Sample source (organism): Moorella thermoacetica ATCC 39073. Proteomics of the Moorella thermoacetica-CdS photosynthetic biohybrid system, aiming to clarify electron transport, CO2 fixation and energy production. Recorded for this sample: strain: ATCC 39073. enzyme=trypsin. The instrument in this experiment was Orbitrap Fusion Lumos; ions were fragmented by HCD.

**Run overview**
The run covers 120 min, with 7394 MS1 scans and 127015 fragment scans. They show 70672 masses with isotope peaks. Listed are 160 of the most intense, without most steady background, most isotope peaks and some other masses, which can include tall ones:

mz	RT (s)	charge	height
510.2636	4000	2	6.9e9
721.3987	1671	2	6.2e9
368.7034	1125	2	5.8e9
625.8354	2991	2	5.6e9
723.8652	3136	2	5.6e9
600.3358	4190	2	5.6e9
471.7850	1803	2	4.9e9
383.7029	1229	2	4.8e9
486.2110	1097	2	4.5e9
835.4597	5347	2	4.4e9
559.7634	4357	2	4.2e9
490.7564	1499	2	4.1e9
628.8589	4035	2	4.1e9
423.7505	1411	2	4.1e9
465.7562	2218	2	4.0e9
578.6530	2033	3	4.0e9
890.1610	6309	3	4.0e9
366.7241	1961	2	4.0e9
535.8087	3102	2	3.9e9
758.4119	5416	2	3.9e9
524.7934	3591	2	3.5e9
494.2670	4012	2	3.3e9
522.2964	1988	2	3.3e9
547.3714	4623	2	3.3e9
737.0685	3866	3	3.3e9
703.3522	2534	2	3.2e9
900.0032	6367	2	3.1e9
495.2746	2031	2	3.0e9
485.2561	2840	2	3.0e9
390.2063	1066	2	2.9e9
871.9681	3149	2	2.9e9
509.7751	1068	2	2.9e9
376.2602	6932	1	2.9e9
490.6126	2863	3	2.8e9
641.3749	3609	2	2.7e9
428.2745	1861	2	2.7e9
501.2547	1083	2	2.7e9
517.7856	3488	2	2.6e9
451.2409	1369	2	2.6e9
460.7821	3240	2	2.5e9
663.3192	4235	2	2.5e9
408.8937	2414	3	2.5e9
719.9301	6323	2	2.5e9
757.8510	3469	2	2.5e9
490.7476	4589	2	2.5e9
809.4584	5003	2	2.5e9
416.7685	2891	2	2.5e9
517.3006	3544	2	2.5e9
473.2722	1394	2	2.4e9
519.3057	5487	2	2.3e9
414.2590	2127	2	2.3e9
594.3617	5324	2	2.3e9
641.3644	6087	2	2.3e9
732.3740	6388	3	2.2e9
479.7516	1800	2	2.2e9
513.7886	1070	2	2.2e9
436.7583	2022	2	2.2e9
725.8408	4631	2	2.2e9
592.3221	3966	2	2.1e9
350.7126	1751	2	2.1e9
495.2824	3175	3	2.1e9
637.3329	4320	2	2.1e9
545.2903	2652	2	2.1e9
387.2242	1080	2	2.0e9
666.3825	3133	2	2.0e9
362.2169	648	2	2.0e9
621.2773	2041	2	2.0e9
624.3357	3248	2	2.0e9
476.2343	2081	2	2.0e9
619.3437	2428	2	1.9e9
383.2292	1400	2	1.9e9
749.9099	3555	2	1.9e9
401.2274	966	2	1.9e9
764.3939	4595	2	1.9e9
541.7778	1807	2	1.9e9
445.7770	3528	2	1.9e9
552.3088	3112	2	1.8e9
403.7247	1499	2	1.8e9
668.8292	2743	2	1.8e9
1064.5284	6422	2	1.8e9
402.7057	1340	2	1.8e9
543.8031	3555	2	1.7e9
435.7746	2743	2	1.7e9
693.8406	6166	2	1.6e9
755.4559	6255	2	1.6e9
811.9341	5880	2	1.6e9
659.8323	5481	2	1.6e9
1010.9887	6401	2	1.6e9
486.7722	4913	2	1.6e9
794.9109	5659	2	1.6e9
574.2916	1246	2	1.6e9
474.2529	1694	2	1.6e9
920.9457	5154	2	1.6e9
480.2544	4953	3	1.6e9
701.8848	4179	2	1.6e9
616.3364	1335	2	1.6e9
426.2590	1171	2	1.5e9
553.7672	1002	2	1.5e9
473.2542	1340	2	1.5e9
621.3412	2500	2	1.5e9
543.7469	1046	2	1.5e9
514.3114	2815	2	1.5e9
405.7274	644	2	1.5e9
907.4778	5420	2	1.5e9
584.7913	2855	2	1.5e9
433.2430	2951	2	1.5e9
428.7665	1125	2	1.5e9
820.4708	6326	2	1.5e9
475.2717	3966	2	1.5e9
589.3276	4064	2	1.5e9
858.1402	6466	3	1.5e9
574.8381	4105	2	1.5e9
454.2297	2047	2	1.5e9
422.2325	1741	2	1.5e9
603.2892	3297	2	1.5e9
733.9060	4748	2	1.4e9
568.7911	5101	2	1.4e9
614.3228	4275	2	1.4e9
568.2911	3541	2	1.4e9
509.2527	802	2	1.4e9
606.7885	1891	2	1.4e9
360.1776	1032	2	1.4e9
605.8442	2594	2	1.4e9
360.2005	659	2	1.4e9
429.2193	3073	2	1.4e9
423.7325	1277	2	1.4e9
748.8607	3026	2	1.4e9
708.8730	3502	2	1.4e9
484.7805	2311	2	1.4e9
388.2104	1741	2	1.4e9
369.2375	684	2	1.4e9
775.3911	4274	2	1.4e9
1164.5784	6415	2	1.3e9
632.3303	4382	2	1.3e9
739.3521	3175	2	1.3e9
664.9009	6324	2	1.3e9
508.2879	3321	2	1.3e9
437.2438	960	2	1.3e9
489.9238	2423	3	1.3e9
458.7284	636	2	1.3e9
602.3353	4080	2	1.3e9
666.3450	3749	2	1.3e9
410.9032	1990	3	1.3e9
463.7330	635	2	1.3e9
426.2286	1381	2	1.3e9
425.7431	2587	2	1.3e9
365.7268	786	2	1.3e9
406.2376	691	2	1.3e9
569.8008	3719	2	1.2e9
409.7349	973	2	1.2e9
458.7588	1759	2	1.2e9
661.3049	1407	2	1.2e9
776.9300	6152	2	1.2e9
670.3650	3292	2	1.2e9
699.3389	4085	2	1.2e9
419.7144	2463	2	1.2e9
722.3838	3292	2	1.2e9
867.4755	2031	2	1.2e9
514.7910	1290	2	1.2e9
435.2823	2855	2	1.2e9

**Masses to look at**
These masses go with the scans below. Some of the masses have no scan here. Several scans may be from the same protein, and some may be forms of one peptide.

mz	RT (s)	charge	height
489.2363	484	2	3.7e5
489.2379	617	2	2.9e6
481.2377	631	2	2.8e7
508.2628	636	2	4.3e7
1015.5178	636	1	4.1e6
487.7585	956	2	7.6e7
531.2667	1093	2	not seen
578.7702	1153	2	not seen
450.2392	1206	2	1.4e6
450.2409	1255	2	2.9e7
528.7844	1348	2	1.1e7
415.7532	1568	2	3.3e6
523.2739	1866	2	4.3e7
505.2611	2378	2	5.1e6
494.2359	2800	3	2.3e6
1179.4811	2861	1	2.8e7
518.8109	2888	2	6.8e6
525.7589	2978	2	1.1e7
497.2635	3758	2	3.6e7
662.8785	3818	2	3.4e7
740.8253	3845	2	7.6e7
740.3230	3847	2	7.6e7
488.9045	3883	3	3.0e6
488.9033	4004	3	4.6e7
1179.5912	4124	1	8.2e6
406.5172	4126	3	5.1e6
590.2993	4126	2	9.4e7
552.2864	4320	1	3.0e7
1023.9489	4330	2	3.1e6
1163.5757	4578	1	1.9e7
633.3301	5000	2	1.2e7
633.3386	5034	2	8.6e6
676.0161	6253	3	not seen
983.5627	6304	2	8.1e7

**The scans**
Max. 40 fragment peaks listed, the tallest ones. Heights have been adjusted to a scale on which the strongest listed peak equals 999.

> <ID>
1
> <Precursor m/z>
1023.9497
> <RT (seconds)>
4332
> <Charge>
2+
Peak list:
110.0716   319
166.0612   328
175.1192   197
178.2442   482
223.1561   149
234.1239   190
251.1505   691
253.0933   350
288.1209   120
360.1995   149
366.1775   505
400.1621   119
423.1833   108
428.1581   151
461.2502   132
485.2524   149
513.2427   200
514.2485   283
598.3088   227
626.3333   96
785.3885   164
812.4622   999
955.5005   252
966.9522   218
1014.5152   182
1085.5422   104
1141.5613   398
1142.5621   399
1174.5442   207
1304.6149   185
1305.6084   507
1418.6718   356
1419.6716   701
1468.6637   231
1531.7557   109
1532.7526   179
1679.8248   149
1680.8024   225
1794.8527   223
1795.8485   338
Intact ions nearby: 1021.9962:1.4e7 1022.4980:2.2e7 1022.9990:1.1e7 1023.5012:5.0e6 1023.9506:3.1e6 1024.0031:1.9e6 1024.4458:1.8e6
Matched peaks: y(1) 175.1192 | b(3) 288.1209 | y(7) 812.4622 | y(9) 1014.5152 | y(10) 1174.5442 | y(11) 1305.6084 | y(12) 1468.6637
Assignment: ATDYQYMC(+57.02)SDPGQELIR
Match confidence: good, 90%

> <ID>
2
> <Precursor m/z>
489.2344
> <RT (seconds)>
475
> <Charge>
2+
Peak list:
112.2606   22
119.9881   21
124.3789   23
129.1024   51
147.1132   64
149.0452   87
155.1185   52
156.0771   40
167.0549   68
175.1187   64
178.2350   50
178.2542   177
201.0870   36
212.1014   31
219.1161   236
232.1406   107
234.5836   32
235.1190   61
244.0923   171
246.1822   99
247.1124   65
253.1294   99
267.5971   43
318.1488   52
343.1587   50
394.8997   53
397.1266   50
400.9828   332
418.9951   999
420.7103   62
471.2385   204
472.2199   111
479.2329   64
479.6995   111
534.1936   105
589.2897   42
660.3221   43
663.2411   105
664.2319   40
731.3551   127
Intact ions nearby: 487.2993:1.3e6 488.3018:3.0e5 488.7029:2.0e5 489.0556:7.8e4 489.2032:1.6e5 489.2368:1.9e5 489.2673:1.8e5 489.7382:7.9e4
Matched peaks: y(1) 156.0771 | a(2) 219.1161 | y(2)-H2O 235.1190 | b(2) 247.1124 | y(2) 253.1294 | b(3) 318.1488 | y(5) 589.2897 | y(6) 660.3221 | y(7) 731.3551
Assignment: M(+15.99)VAAAQHPH
Match confidence: fair, 80%
Other candidates: something unlisted (speculative, 20%)

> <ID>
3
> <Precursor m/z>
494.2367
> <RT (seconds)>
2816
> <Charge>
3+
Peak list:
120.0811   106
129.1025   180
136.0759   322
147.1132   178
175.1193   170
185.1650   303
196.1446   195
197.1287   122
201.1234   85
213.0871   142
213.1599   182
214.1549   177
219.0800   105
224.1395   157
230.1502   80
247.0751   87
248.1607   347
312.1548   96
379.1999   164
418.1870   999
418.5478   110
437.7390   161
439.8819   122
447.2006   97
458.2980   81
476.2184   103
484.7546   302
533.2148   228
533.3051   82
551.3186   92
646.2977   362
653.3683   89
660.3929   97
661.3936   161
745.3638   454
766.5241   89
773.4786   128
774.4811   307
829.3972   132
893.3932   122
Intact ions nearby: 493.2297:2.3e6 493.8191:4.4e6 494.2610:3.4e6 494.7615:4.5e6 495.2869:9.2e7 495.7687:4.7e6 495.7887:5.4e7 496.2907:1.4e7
Matched peaks: immonium F 120.0811 | immonium Y 136.0759 | y(1) 175.1193 | y(11)+++ 439.8819 | y(7)++ 447.2006 | y(7)-CH4SO 829.3972 | b(8) 893.3932
Assignment: YPDVITGM(+15.99)HFER
Match confidence: good, 90%

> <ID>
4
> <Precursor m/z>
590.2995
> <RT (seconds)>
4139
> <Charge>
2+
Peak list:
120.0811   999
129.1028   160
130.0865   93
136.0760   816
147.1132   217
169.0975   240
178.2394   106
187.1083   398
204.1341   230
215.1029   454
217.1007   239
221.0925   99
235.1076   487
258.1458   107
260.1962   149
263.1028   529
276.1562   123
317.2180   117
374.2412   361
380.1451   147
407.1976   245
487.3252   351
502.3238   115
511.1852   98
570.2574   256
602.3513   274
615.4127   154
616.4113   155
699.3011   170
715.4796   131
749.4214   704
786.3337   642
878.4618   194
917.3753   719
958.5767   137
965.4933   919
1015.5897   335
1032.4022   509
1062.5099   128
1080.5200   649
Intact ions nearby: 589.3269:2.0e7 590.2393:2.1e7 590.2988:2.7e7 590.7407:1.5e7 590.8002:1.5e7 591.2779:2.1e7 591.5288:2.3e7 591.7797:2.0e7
Matched peaks: immonium F 120.0811 | y(1)-H2O 129.1028 | y(1)-NH3 130.0865 | y(1) 147.1132 | a(2) 187.1083 | y(2) 204.1341 | b(2) 215.1029 | y(3) 317.2180 | y(4) 374.2412 | y(5) 487.3252 | y(6) 602.3513 | y(7) 749.4214 | y(8) 878.4618 | y(9) 965.4933 | y(10)-H2O 1062.5099 | y(10) 1080.5200
Assignment: VDSEFDLGLGK
Match confidence: firm, 99%
Looks chimeric with: FDMSEYMEK, 2+, precursor 590.24. Ions: b(2) 263.1028 | y(2) 276.1562 | y(3) 407.1976 | y(4) 570.2574 | y(5) 699.3011 | y(6) 786.3337 | y(7) 917.3753 | y(8) 1032.4022

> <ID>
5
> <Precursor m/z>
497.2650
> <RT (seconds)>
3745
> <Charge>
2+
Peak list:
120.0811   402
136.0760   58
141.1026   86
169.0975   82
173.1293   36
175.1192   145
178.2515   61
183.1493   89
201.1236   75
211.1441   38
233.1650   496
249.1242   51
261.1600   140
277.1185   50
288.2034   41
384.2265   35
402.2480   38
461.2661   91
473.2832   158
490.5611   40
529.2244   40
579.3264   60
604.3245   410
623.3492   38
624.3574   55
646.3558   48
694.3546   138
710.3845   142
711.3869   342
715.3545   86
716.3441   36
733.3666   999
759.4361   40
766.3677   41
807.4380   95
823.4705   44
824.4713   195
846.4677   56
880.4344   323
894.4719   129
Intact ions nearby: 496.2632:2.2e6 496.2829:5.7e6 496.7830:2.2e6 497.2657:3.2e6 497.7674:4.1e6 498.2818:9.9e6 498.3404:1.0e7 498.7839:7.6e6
Matched peaks: immonium F 120.0811 | y(1) 175.1192 | a(2) 233.1650 | internal FE-CO 249.1242 | b(2) 261.1600 | internal FE 277.1185 | y(2) 288.2034 | y(3) 402.2480 | y(4) 473.2832 | y(5) 604.3245 | y(6)-H2O 715.3545 | y(6)-NH3 716.3441 | y(6) 733.3666 | y(7) 880.4344
Assignment: LFEMANIR
Match confidence: firm, 99%

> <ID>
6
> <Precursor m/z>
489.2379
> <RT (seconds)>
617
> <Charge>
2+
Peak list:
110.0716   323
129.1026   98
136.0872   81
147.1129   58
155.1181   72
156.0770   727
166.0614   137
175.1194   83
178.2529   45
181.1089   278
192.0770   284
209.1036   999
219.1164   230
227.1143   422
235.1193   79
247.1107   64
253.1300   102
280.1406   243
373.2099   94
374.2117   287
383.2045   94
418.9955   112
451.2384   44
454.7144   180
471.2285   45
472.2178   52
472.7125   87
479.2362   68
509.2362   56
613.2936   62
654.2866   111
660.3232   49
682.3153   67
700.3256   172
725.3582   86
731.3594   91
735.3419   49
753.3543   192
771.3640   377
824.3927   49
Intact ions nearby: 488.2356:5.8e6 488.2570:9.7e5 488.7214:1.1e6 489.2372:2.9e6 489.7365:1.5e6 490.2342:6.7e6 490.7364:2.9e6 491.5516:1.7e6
Matched peaks: immonium H 110.0716 | y(1) 156.0770 | a(2) 219.1164 | y(2)-H2O 235.1193 | b(2) 247.1107 | y(2) 253.1300 | y(6) 660.3232 | y(7) 731.3594
Assignment: M(+15.99)VAAAQHPH
Match confidence: firm, 98%

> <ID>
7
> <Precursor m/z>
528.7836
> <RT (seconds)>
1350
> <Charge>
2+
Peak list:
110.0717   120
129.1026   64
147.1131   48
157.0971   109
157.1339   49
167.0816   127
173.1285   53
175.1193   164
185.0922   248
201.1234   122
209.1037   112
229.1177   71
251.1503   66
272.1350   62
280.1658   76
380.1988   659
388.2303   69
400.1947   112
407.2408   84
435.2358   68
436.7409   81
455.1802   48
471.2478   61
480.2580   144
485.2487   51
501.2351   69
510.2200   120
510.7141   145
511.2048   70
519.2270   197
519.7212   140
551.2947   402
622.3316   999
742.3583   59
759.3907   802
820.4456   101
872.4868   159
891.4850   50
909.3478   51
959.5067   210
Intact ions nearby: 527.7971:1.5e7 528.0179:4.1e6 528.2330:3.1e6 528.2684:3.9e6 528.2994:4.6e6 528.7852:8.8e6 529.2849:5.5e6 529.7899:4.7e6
Matched peaks: no assignments
Assignment: unassigned

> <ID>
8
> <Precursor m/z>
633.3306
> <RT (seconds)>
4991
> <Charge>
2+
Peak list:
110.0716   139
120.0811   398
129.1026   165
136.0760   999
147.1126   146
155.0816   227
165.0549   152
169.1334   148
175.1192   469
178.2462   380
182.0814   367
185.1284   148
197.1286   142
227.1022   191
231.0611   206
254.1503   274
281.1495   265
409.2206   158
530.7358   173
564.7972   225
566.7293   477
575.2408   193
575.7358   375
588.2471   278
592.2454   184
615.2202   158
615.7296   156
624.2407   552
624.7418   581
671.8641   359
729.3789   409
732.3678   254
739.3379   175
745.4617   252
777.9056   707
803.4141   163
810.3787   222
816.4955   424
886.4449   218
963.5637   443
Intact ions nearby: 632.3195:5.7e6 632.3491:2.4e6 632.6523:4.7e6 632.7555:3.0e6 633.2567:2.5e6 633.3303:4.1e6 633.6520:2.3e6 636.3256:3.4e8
Matched peaks: immonium F 120.0811 | immonium Y 136.0760 | y(1) 182.0814 | internal PGV 254.1503 | y(2) 281.1495 | b(8) 732.3678 | b(10) 886.4449
Assignment: VAATAGNFPGVVY
Match confidence: good, 85%
Other candidates: something unlisted (speculative, 15%)

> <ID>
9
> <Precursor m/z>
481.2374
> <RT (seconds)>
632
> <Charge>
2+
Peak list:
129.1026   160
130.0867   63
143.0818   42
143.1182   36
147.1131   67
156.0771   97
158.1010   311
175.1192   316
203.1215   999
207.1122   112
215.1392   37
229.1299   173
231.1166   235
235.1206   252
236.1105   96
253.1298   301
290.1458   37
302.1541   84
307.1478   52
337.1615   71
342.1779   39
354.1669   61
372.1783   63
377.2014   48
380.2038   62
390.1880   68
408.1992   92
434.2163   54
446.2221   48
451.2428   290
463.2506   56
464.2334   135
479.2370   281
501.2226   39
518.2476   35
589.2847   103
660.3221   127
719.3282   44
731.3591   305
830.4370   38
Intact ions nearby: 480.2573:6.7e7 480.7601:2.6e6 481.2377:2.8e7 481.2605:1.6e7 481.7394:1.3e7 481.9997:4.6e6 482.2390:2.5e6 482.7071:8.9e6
Compared with scan 6, the neutral mass is about 16.00 Da lighter. Recurring here: scan 6's y(1), y(2), y(6) and y(7). Moved by the same mass: scan 6's b(2) to 231.1166.
Matched peaks: internal AA 143.0818 | y(1) 156.0771 | a(2) 203.1215 | b(2) 231.1166 | y(2)-H2O 235.1206 | y(2) 253.1298 | b(3) 302.1541 | internal AQH 337.1615 | internal AAAQ 342.1779 | y(3)-H2O 372.1783 | y(3) 390.1880 | internal AAQH 408.1992 | internal AQHP 434.2163 | y(4)-NH3 501.2226 | y(4) 518.2476 | y(5) 589.2847 | y(6) 660.3221 | y(7) 731.3591
Assignment: MVAAAQHPH
Match confidence: firm, 99%

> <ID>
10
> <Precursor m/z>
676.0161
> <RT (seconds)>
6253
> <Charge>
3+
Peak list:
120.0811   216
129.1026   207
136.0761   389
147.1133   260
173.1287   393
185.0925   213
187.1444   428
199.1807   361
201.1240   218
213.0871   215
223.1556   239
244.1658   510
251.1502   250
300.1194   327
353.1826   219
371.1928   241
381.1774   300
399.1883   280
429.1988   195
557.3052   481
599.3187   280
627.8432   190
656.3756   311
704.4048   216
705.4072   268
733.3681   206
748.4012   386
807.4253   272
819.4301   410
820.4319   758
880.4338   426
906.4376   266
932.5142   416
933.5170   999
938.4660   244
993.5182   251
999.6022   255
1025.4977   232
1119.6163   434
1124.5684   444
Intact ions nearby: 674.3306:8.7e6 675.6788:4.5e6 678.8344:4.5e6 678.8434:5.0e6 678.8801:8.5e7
Matched peaks: immonium F 120.0811 | immonium Y 136.0761 | a(2) 173.1287 | b(2) 201.1240 | b(4)-H2O 399.1883 | y(6) 733.3681 | y(7) 880.4338 | y(8) 993.5182
Assignment: TVESAGINPYLFEMANIR picked at isotope +1
Match confidence: tentative, 60%
Other candidates: something unlisted (tentative, 40%)

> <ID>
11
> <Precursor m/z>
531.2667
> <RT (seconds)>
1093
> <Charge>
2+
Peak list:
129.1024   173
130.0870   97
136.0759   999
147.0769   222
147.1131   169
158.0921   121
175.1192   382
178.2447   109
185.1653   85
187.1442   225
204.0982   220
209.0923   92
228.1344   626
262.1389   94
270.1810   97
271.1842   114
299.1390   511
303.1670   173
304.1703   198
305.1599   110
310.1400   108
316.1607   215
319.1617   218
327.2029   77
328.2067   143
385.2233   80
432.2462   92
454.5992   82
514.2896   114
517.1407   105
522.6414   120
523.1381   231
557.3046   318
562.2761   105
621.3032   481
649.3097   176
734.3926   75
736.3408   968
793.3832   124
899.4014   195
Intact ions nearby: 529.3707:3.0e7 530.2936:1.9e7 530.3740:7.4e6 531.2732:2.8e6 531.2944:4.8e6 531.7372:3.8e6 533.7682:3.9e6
Matched peaks: y(1)-H2O 129.1024 | y(1)-NH3 130.0870 | y(1) 147.1131 | b(2)-H2O 209.0923 | b(3)-H2O 310.1400 | y(6)-CH4SO 557.3046 | y(6) 621.3032 | y(7) 734.3926
Assignment: EPTIGGNM(+15.99)VK
Match confidence: good, 90%
Looks chimeric with: YYSSGMQAR, 2+, precursor 531.74. Ions: y(1) 175.1192 | y(5) 562.2761 | y(6) 649.3097 | y(7) 736.3408 | y(8) 899.4014

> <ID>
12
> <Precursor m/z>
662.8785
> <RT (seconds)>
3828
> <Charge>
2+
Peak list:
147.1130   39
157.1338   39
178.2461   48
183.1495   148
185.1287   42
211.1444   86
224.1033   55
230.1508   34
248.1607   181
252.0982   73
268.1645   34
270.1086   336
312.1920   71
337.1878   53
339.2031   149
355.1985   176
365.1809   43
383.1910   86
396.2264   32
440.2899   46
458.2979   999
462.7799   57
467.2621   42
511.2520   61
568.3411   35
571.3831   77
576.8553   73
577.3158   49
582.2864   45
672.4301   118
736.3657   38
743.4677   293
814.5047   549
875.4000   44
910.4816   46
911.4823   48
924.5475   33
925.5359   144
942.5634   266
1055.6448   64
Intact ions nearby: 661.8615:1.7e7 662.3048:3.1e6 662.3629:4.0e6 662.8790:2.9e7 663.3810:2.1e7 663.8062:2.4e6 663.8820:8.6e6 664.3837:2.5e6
Matched peaks: y(1) 147.1130 | internal PL-CO 183.1495 | internal PL 211.1444 | y(2)-H2O 230.1508 | y(2) 248.1607 | b(3)-H2O 252.0982 | internal GPL 268.1645 | b(3) 270.1086 | internal TIP 312.1920 | internal PLQ 339.2031 | a(4) 355.1985 | b(4)-H2O 365.1809 | b(4) 383.1910 | internal GPLQ 396.2264 | y(4)-H2O 440.2899 | y(4) 458.2979 | y(9)-H2O++ 462.7799 | b(5) 511.2520 | y(11)-NH3++ 568.3411 | y(5) 571.3831 | y(11)++ 576.8553 | b(6) 582.2864 | y(6) 672.4301 | b(8)-H2O 736.3657 | y(7) 743.4677 | y(8) 814.5047 | y(9)-H2O 924.5475 | y(9)-NH3 925.5359 | y(9) 942.5634 | y(10) 1055.6448
Assignment: DGPLQAATIPITK
Match confidence: firm, 99%

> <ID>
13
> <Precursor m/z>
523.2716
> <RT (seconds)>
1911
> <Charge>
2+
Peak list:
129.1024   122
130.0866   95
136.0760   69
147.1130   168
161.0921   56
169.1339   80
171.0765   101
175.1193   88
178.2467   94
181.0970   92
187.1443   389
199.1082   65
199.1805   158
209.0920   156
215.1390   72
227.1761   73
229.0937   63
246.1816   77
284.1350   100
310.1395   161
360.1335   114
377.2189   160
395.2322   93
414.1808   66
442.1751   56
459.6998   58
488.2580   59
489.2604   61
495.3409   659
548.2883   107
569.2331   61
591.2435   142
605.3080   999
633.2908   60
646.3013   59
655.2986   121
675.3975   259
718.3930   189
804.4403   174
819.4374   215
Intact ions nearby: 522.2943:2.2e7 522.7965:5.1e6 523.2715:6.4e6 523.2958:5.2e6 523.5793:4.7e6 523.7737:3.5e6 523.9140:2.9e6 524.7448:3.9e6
Against scan 11, the neutral mass is about 15.99 Da lighter. Recurring here: scan 11's y(1). Moved by the same mass: that scan's y(6) to 605.3080, y(7) to 718.3930.
Matched peaks: y(1)-H2O 129.1024 | y(1)-NH3 130.0866 | y(1) 147.1130 | a(2) 199.1082 | b(2)-H2O 209.0920 | internal GGN 229.0937 | y(2) 246.1816 | b(3)-H2O 310.1395 | internal GGNM 360.1335 | y(3) 377.2189 | y(5) 548.2883 | y(6) 605.3080 | y(7) 718.3930 | y(8) 819.4374
Assignment: EPTIGGNMVK
Match confidence: firm, 99%

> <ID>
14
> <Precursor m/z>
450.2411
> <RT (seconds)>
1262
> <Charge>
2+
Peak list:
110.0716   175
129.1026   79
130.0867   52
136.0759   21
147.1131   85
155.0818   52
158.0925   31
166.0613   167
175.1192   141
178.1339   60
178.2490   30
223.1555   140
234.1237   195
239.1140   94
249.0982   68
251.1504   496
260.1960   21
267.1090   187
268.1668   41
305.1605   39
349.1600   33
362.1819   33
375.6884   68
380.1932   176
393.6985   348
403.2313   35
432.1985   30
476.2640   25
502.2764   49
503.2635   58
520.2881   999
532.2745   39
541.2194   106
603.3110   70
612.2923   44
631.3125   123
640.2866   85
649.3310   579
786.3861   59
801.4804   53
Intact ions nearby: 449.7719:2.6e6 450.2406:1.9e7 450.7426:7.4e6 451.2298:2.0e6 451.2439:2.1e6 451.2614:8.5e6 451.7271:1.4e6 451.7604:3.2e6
Matched peaks: immonium H 110.0716 | y(1)-NH3 158.0925 | y(1) 175.1192 | a(2) 223.1555 | internal HE-CO 239.1140 | internal HE-H2O 249.0982 | b(2) 251.1504 | internal HE 267.1090 | y(2)-NH3 305.1605 | b(3)-H2O 362.1819 | b(3) 380.1932 | y(6)++ 393.6985 | y(4)-H2O 502.2764 | y(4)-NH3 503.2635 | y(4) 520.2881 | y(5) 649.3310 | y(6) 786.3861
Assignment: LHEPTFR
Match confidence: firm, 99%

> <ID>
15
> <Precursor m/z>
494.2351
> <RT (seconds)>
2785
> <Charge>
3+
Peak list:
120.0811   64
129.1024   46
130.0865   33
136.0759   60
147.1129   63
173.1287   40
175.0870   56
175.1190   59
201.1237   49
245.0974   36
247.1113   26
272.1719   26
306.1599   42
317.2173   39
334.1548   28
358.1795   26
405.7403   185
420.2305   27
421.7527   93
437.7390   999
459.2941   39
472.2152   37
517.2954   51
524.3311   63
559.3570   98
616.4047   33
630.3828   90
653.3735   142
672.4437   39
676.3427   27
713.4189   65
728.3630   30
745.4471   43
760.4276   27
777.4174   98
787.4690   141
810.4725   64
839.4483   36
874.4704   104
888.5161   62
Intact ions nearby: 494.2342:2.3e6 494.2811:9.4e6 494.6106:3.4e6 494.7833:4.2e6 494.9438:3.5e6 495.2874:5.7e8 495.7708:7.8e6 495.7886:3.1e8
Matched peaks: immonium F 120.0811 | immonium Y 136.0759 | y(1) 175.1190 | b(7)-H2O 728.3630
Assignment: YPDVITGM(+15.99)HFER
Match confidence: tentative, 60%
Other candidates: something unlisted (tentative, 40%)
Looks chimeric with: IPM(+15.99)IAEGLK, 2+, precursor 494.28. Ions: y(1) 147.1129 | y(3) 317.2173 | b(3) 358.1795 | y(5) 517.2954 | y(6) 630.3828 | y(7) 777.4174 | y(8) 874.4704

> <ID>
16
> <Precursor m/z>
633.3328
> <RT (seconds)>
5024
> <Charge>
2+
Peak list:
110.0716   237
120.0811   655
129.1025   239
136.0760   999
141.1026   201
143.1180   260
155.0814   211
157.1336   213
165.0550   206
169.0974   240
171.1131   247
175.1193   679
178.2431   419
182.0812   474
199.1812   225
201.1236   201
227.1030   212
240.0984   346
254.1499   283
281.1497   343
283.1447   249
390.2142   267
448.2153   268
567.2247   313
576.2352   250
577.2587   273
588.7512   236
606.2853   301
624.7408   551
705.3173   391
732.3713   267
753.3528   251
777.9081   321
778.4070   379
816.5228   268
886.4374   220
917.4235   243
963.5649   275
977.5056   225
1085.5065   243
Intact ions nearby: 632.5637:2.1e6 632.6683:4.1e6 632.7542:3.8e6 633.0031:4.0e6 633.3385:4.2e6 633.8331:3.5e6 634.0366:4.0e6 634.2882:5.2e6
Same precursor as scan 8. The peaks in common include scan 8's b(8), b(10), y(1) and y(2).
Matched peaks: immonium F 120.0811 | immonium Y 136.0760 | a(2) 143.1180 | b(2) 171.1131 | y(1) 182.0812 | internal PGV 254.1499 | y(2) 281.1497 | b(8) 732.3713 | b(10) 886.4374
Assignment: VAATAGNFPGVVY
Match confidence: fair, 80%
Other candidates: something unlisted (speculative, 20%)

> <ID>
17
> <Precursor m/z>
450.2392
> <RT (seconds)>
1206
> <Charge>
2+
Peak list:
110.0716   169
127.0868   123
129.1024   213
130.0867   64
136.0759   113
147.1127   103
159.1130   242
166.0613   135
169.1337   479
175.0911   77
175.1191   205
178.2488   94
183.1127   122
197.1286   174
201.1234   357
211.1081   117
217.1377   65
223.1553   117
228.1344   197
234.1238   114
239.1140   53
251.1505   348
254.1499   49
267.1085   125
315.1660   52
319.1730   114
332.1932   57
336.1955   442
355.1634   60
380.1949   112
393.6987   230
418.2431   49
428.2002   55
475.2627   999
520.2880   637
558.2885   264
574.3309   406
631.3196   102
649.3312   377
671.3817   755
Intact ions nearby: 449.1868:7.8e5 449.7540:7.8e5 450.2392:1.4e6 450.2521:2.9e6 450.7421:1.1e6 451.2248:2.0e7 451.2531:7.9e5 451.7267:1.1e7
Same precursor as scan 14. Recurring here: scan 14's b(2), b(3), y(1), y(4), y(5) and y(6)++.
Matched peaks: immonium H 110.0716 | y(1) 175.1191 | a(2) 223.1553 | b(2) 251.1505 | b(3) 380.1949 | y(6)++ 393.6987 | y(4) 520.2880 | y(5)-H2O 631.3196 | y(5) 649.3312
Assignment: LHEPTFR
Match confidence: firm, 99%

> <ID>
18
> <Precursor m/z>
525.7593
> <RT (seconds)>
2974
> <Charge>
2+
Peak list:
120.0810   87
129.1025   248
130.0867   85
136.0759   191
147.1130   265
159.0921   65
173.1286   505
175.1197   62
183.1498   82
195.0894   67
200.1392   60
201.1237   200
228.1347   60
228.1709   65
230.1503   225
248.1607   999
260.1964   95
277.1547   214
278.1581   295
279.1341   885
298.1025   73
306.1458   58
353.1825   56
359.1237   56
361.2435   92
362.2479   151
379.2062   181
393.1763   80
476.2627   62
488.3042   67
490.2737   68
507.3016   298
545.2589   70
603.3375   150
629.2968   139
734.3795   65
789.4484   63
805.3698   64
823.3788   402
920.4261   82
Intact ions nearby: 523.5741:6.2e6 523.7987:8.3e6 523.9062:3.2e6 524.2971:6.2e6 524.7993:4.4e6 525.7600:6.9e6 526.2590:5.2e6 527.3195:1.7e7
Matched peaks: immonium Y 136.0759 | a(2) 173.1286 | b(2) 201.1237 | y(2) 279.1341 | y(3) 393.1763 | b(6) 545.2589
Assignment: TVESAGINPY
Match confidence: fair, 70%
Other candidates: something unlisted (speculative, 30%)

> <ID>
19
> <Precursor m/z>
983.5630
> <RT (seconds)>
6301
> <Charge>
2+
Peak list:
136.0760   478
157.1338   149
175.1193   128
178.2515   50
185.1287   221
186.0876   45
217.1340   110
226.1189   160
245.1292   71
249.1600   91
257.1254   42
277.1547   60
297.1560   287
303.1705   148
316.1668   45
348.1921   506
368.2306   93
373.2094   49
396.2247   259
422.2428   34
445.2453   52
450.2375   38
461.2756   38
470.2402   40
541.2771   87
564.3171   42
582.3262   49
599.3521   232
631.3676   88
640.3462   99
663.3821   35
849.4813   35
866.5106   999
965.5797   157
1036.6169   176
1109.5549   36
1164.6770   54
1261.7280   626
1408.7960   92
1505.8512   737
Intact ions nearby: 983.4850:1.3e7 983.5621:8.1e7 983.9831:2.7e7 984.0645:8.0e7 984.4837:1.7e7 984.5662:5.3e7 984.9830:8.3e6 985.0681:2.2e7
Matched peaks: immonium Y 136.0760 | a(2) 157.1338 | y(1) 175.1193 | b(2) 185.1287 | internal PF-CO 217.1340 | internal PQ 226.1189 | internal PF 245.1292 | internal IY-CO 249.1600 | internal IY 277.1547 | internal PQA 297.1560 | b(3) 348.1921 | internal PQAV 396.2247 | b(4) 461.2756 | internal PFPQ 470.2402 | internal PFPQA 541.2771 | internal PQAVPA 564.3171 | y(5)-NH3 582.3262 | y(5) 599.3521 | y(12)++ 631.3676 | internal PFPQAV 640.3462 | y(8)-NH3 849.4813 | y(8) 866.5106 | y(9) 965.5797 | y(10) 1036.6169 | y(11) 1164.6770 | y(12) 1261.7280 | y(13) 1408.7960 | y(14) 1505.8512
Assignment: AIYLPFPQAVPAVPVIDR
Match confidence: firm, 99%

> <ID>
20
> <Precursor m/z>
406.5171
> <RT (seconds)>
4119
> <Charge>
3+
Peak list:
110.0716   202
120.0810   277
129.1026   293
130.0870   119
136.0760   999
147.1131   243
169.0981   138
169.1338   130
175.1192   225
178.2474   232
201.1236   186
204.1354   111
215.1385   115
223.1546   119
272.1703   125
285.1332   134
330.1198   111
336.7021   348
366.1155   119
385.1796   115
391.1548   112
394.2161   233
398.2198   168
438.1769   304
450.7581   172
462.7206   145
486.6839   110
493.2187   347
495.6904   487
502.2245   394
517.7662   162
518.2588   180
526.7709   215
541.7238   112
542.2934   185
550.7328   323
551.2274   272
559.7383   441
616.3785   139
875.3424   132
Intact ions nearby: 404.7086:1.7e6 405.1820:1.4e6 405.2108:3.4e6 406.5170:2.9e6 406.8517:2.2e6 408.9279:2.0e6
Matched peaks: immonium F 120.0810 | y(1)-H2O 129.1026 | y(1)-NH3 130.0870 | y(1) 147.1131 | y(2) 204.1354 | y(7)-H2O++ 385.1796 | y(9)-H2O++ 493.2187 | y(9)++ 502.2245 | y(10)-H2O++ 550.7328 | y(10)-NH3++ 551.2274 | y(10)++ 559.7383
Assignment: VDSEFDLGLGK plus a calcium ion in place of two protons (+37.947 Da), site not determined
Match confidence: tentative, 40%
Other candidates: something unlisted (tentative, 60%)

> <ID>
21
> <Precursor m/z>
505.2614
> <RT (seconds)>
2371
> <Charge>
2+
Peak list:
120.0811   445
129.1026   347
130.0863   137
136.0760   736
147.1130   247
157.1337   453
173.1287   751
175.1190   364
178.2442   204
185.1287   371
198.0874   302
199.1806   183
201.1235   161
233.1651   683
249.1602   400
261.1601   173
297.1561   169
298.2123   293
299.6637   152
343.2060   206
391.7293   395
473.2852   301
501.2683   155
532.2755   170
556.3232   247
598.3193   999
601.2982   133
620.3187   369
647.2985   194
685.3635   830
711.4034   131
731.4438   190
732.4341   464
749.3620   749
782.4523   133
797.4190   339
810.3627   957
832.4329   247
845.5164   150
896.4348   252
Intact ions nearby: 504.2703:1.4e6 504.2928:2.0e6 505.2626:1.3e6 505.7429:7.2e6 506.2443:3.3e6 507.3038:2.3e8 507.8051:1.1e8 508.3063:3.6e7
Relative to scan 5, the neutral mass is about 15.99 Da heavier. Shared peaks include scan 5's b(2), y(1) and y(4). Moved by the same mass: that scan's y(5) to 620.3187, y(6) to 749.3620, y(7) to 896.4348.
Matched peaks: immonium F 120.0811 | y(1) 175.1190 | a(2) 233.1651 | b(2) 261.1601 | y(4) 473.2852 | y(5)-CH4SO 556.3232 | y(5) 620.3187 | y(6)-CH4SO 685.3635 | y(6) 749.3620 | y(7)-CH4SO 832.4329 | y(7) 896.4348
Assignment: LFEM(+15.99)ANIR
Match confidence: firm, 99%

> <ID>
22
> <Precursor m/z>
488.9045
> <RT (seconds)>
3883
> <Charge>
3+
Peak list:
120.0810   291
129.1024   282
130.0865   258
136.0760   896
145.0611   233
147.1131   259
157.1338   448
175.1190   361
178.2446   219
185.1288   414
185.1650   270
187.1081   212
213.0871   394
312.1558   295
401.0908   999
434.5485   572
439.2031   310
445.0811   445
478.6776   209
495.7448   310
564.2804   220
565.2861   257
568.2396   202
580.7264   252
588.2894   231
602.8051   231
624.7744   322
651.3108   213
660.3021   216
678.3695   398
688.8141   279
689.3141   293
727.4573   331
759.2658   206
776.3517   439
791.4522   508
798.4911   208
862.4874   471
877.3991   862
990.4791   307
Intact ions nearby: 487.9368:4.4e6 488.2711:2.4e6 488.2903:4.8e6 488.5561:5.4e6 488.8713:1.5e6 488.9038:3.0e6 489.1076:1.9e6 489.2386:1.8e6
Against scan 3, the neutral mass is about 16.00 Da lighter. Recurring here: scan 3's y(1). Moved by the same mass, divided by the ion's charge: scan 3's y(7)++ to 439.2031, y(11)+++ to 434.5485.
Matched peaks: immonium F 120.0810 | immonium Y 136.0760 | y(1) 175.1190 | internal PDV 312.1558 | y(11)+++ 434.5485 | y(7)++ 439.2031 | y(8)++ 495.7448 | y(4) 588.2894 | y(6) 776.3517 | y(8) 990.4791
Assignment: YPDVITGMHFER
Match confidence: firm, 99%

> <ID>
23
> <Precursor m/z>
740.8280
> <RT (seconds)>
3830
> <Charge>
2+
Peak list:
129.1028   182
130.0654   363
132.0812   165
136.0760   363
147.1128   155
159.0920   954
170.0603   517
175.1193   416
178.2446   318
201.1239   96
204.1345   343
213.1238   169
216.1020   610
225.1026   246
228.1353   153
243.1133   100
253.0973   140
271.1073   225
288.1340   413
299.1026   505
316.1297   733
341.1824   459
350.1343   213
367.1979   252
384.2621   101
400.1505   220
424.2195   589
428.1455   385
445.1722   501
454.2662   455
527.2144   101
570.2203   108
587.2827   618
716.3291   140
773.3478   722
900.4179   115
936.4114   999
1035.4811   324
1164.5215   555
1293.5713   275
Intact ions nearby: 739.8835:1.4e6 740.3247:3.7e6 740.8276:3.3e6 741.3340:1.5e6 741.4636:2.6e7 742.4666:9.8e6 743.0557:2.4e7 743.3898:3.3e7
Matched peaks: y(1)-H2O 129.1028 | immonium Y 136.0760 | y(1) 147.1128 | immonium W 159.0920 | y(2) 204.1345 | a(2) 288.1340 | b(2) 316.1297 | internal YGE 350.1343 | y(3) 367.1979 | y(4) 424.2195 | b(3) 445.1722 | y(5) 587.2827 | y(6) 716.3291 | y(7) 773.3478 | y(8) 936.4114 | y(9) 1035.4811 | y(10) 1164.5215 | y(11) 1293.5713
Assignment: WEEVYGEYGYGK picked at isotope +1
Match confidence: firm, 99%

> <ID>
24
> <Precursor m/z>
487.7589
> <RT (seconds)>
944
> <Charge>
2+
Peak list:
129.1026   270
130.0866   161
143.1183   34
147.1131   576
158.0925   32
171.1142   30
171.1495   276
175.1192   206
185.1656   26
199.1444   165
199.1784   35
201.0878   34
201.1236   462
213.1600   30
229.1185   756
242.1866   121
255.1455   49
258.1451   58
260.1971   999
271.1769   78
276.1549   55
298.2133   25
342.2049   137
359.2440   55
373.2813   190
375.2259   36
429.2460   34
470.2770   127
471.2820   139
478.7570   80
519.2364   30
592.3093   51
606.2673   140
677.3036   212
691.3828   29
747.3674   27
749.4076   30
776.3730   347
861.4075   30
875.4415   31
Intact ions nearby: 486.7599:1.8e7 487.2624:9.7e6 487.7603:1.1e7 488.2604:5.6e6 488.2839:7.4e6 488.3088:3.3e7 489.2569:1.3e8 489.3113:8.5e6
Matched peaks: y(1)-NH3 158.0925 | a(2) 171.1495 | y(1) 175.1192 | b(2) 199.1444 | y(2)-NH3 255.1455 | internal VAS 258.1451 | b(3) 298.2133 | precursor-H2O++ 478.7570 | y(4) 519.2364 | y(5) 606.2673 | y(6) 677.3036 | y(7) 776.3730 | y(8) 875.4415
Assignment: VVVASC(+57.02)SPR
Match confidence: firm, 99%

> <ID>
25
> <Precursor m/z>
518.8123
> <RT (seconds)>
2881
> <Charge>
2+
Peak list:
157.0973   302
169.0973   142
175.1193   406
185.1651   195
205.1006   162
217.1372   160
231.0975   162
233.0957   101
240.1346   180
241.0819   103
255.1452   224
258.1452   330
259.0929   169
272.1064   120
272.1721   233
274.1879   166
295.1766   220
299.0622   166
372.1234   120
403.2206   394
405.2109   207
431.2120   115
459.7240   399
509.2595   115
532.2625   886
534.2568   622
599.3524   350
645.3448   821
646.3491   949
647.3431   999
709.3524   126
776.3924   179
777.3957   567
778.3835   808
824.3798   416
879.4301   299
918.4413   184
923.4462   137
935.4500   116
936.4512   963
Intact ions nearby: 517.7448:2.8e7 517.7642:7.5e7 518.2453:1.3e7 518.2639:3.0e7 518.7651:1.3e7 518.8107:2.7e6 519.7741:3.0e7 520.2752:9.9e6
Matched peaks: y(1) 175.1193 | y(5) 599.3524
Assignment: AVPAVPVIDR
Match confidence: tentative, 55%
Other candidates: something unlisted (tentative, 45%)

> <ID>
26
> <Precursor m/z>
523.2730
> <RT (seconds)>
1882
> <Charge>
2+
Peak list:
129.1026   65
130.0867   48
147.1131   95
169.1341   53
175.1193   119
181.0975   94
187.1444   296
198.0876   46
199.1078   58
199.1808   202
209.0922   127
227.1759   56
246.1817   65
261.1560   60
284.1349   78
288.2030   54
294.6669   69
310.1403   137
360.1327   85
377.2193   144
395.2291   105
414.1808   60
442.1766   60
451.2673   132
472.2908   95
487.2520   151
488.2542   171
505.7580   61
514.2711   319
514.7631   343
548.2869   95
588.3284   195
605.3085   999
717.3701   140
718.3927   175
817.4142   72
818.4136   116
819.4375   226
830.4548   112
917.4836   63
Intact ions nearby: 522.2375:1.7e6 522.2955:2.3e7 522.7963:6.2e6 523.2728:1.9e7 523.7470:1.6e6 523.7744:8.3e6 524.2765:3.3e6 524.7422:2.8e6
Same precursor as scan 13 and at about the same time. The peaks in common include scan 13's y(1), y(2), y(3), y(5), y(6), y(7) and y(8).
Matched peaks: y(1)-H2O 129.1026 | y(1)-NH3 130.0867 | y(1) 147.1131 | a(2) 199.1078 | b(2)-H2O 209.0922 | y(2) 246.1817 | b(3)-H2O 310.1403 | internal GGNM 360.1327 | y(3) 377.2193 | precursor-H2O++ 514.2711 | precursor-NH3++ 514.7631 | y(5) 548.2869 | y(6) 605.3085 | y(7) 718.3927 | y(8) 819.4375
Assignment: EPTIGGNMVK
Match confidence: firm, 99%
Looks chimeric with: QSLEHYLR, 2+, precursor 523.27. Ions: y(1) 175.1193 | y(2) 288.2030 | y(3) 451.2673 | y(4) 588.3284 | y(5) 717.3701 | y(6) 830.4548 | y(7) 917.4836

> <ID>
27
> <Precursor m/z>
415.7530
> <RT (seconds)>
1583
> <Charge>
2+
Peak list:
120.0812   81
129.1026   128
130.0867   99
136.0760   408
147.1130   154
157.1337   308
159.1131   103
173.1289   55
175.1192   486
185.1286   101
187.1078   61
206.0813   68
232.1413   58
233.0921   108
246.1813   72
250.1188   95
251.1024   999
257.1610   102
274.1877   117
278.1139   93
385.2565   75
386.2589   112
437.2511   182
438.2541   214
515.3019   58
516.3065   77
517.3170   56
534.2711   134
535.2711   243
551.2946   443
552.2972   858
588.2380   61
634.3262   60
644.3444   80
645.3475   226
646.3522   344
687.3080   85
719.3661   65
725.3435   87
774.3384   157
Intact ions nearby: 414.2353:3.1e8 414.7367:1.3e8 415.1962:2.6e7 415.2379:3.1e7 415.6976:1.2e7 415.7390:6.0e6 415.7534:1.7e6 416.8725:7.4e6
Matched peaks: y(1)-H2O 129.1026 | y(1)-NH3 130.0867 | y(1) 147.1130 | a(2) 157.1337 | b(2) 185.1286 | y(2) 246.1813
Assignment: IASVVDVK
Match confidence: speculative, 30%
Other candidates: something unlisted (fair, 70%)

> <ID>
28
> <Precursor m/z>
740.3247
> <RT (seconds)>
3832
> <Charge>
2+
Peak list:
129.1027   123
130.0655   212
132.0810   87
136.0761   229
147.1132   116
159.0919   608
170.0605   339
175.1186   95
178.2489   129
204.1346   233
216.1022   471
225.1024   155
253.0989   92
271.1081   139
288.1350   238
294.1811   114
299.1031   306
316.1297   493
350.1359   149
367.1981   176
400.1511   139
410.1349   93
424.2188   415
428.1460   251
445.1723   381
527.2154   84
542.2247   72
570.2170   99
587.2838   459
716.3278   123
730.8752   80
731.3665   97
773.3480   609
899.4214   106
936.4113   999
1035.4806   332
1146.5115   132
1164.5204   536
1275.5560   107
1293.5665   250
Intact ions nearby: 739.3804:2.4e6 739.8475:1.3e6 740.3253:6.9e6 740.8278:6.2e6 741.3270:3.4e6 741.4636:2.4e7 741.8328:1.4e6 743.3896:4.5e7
Matched peaks: y(1)-H2O 129.1027 | immonium Y 136.0761 | y(1) 147.1132 | immonium W 159.0919 | y(2) 204.1346 | a(2) 288.1350 | b(2) 316.1297 | internal YGE 350.1359 | y(3) 367.1981 | y(4) 424.2188 | b(3) 445.1723 | y(5) 587.2838 | y(6) 716.3278 | y(7) 773.3480 | y(8) 936.4113 | y(9) 1035.4806 | y(10)-H2O 1146.5115 | y(10) 1164.5204 | y(11)-H2O 1275.5560 | y(11) 1293.5665
Assignment: WEEVYGEYGYGK
Match confidence: firm, 99%

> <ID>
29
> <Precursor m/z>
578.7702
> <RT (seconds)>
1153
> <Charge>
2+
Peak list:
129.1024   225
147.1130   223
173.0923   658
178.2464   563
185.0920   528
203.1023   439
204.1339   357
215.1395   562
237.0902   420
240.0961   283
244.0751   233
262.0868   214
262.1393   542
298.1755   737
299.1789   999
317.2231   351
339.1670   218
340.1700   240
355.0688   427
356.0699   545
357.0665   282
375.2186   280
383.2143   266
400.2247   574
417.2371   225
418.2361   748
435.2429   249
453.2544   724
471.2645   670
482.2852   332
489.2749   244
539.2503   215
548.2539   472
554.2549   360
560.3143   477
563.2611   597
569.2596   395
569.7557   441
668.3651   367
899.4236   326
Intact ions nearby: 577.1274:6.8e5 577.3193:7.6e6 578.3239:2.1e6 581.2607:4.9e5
Matched peaks: b(2)-H2O 240.0961 | y(3) 383.2143 | y(4) 482.2852 | precursor-H2O++ 569.7557 | y(5) 668.3651 | y(7) 899.4236
Assignment: EQC(+57.02)AWVHAR
Match confidence: good, 90%

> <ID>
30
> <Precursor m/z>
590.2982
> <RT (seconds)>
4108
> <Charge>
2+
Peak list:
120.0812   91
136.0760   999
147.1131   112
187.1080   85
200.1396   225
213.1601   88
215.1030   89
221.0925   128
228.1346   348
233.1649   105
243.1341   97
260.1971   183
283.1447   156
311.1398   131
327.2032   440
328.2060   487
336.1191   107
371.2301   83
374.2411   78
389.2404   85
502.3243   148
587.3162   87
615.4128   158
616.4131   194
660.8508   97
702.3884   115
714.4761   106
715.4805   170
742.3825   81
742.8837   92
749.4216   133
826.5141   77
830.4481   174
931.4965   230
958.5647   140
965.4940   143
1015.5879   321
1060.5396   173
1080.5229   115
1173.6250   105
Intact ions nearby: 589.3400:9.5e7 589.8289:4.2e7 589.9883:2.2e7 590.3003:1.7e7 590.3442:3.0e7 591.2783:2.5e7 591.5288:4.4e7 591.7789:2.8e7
Same precursor as scan 4. Recurring here: scan 4's b(2), y(1), y(4), y(7), y(9) and y(10).
Matched peaks: immonium F 120.0812 | y(1) 147.1131 | a(2) 187.1080 | b(2) 215.1030 | y(4) 374.2411 | y(7) 749.4216 | y(9) 965.4940 | y(10) 1080.5229
Assignment: VDSEFDLGLGK
Match confidence: good, 90%
Looks chimeric with: YGDQVILELK, 2+, precursor 589.33. Ions: b(2) 221.0925 | y(2) 260.1971 | b(3) 336.1191 | y(3) 389.2404 | y(4) 502.3243 | y(5) 615.4128 | y(6) 714.4761

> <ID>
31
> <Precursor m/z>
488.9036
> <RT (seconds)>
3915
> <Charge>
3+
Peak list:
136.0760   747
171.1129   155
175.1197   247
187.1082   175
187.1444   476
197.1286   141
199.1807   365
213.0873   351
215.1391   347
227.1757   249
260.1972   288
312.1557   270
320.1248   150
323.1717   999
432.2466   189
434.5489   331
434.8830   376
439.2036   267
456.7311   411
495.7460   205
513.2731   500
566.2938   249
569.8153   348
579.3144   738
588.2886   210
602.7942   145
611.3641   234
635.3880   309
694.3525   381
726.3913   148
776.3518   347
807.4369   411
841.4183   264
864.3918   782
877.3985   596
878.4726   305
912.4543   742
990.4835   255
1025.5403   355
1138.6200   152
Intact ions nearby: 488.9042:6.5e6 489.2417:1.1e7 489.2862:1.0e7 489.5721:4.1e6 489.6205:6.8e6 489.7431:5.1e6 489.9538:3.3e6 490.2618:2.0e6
The same precursor as scan 22. Shared peaks include that scan's y(1), y(4), y(6), y(7)++, y(8), y(8)++ and y(11)+++.
Matched peaks: immonium Y 136.0760 | y(1) 175.1197 | internal PDV 312.1557 | y(11)+++ 434.5489 | y(11)+++ 13C 434.8830 | y(7)++ 439.2036 | y(8)++ 495.7460 | y(4) 588.2886 | y(10)++ 602.7942 | y(6) 776.3518 | y(8) 990.4835
Assignment: YPDVITGMHFER
Match confidence: firm, 99%
Looks chimeric with: ITILIADDHSLVR, 3+, precursor 489.29. Ions: b(2) 215.1391 | y(5) 611.3641 | y(6) 726.3913 | y(7) 841.4183 | y(8) 912.4543 | y(9) 1025.5403 | y(10) 1138.6200

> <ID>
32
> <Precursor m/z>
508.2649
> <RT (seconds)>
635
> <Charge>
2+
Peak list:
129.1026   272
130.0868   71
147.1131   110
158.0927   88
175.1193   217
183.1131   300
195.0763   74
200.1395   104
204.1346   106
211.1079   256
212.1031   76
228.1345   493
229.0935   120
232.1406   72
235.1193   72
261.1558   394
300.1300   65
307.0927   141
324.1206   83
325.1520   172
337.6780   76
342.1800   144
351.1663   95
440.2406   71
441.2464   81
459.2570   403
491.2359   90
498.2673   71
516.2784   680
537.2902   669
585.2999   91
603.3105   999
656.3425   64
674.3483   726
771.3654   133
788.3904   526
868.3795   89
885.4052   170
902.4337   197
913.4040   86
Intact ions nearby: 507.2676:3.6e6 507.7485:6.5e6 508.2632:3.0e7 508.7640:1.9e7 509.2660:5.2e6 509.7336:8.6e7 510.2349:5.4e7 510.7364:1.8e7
Matched peaks: y(1)-H2O 129.1026 | y(1)-NH3 130.0868 | y(1) 147.1131 | a(2) 200.1395 | y(2) 204.1346 | b(2)-NH3 211.1079 | b(2) 228.1345 | internal NN 229.0935 | y(3) 261.1558 | internal NNA 300.1300 | b(3)-NH3 325.1520 | y(8)++ 337.6780 | b(3) 342.1800 | y(5)-H2O 441.2464 | y(5) 459.2570 | y(6)-H2O 498.2673 | y(6) 516.2784 | y(7)-H2O 585.2999 | y(7) 603.3105 | y(8)-H2O 656.3425 | y(8) 674.3483 | y(9)-NH3 771.3654 | y(9) 788.3904 | y(10)-NH3 885.4052 | y(10) 902.4337
Assignment: LNNASGPTGGK
Match confidence: firm, 99%

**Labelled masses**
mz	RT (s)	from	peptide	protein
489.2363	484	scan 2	M(+15.99)VAAAQHPH (uncertain)	Heterodisulfide reductase subunit (Q2RKB0), if the peptide is right
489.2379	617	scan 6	M(+15.99)VAAAQHPH	Heterodisulfide reductase subunit (Q2RKB0)
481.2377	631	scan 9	MVAAAQHPH	Heterodisulfide reductase subunit (Q2RKB0)
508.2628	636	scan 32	LNNASGPTGGK	Heterodisulfide reductase subunit (Q2RKB0)
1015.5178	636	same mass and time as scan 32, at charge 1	LNNASGPTGGK	Heterodisulfide reductase subunit (Q2RKB0)
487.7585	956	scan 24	VVVASC(+57.02)SPR	Heterodisulfide reductase subunit (Q2RKB0)
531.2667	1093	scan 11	EPTIGGNM(+15.99)VK	Heterodisulfide reductase subunit (Q2RKB0)
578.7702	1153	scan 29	EQC(+57.02)AWVHAR	Heterodisulfide reductase subunit (Q2RKB0)
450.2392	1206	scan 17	LHEPTFR	Heterodisulfide reductase subunit (Q2RKB0)
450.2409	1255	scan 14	LHEPTFR	Heterodisulfide reductase subunit (Q2RKB0)
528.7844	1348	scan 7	unknown	-
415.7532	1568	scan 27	IASVVDVK (only a guess)	Heterodisulfide reductase subunit (Q2RKB0), if the peptide is right
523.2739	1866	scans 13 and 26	EPTIGGNMVK	Heterodisulfide reductase subunit (Q2RKB0)
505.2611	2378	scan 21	LFEM(+15.99)ANIR	Heterodisulfide reductase subunit (Q2RKB0)
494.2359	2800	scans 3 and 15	YPDVITGM(+15.99)HFER	Heterodisulfide reductase subunit (Q2RKB0)
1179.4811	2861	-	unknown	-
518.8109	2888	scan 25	AVPAVPVIDR (uncertain)	Heterodisulfide reductase subunit (Q2RKB0), if the peptide is right
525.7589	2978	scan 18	TVESAGINPY (uncertain)	Heterodisulfide reductase subunit (Q2RKB0), if the peptide is right
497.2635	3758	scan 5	LFEMANIR	Heterodisulfide reductase subunit (Q2RKB0)
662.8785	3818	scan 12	DGPLQAATIPITK	Heterodisulfide reductase subunit (Q2RKB0)
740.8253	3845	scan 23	WEEVYGEYGYGK picked at isotope +1	Heterodisulfide reductase subunit (Q2RKB0)
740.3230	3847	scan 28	WEEVYGEYGYGK	Heterodisulfide reductase subunit (Q2RKB0)
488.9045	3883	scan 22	YPDVITGMHFER	Heterodisulfide reductase subunit (Q2RKB0)
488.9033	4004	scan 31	YPDVITGMHFER	Heterodisulfide reductase subunit (Q2RKB0)
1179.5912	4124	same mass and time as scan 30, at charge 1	VDSEFDLGLGK	Heterodisulfide reductase subunit (Q2RKB0)
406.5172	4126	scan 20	VDSEFDLGLGK with a calcium ion in place of two protons (+37.947 Da); the site is not settled (only a guess)	Heterodisulfide reductase subunit (Q2RKB0), if the peptide is right
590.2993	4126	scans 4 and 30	VDSEFDLGLGK	Heterodisulfide reductase subunit (Q2RKB0)
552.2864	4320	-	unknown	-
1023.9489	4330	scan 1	ATDYQYMC(+57.02)SDPGQELIR	Heterodisulfide reductase subunit (Q2RKB0)
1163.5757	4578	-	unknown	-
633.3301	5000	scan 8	VAATAGNFPGVVY	Heterodisulfide reductase subunit (Q2RKB0)
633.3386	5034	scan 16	VAATAGNFPGVVY (uncertain)	Heterodisulfide reductase subunit (Q2RKB0), if the peptide is right
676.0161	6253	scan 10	TVESAGINPYLFEMANIR picked at isotope +1 (uncertain)	Heterodisulfide reductase subunit (Q2RKB0), if the peptide is right
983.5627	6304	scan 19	AIYLPFPQAVPAVPVIDR	Heterodisulfide reductase subunit (Q2RKB0)

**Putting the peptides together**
- Scans 1, 3, 4, 5, 6, 8, 9, 11, 12, 13, 14, 17, 19, 21, 22, 23, 24, 26, 28, 29, 30, 31 and 32: 14 peptides of Heterodisulfide reductase subunit (Moth_0811, Q2RKB0). These scans cover residues 24-53, 64-79, 91-107, 130-142, 173-182, 201-209, 258-268, 271-288 and 338-372 of its 660 residues. Scans 2, 10, 15, 16, 18, 20, 25 and 27 may belong here too.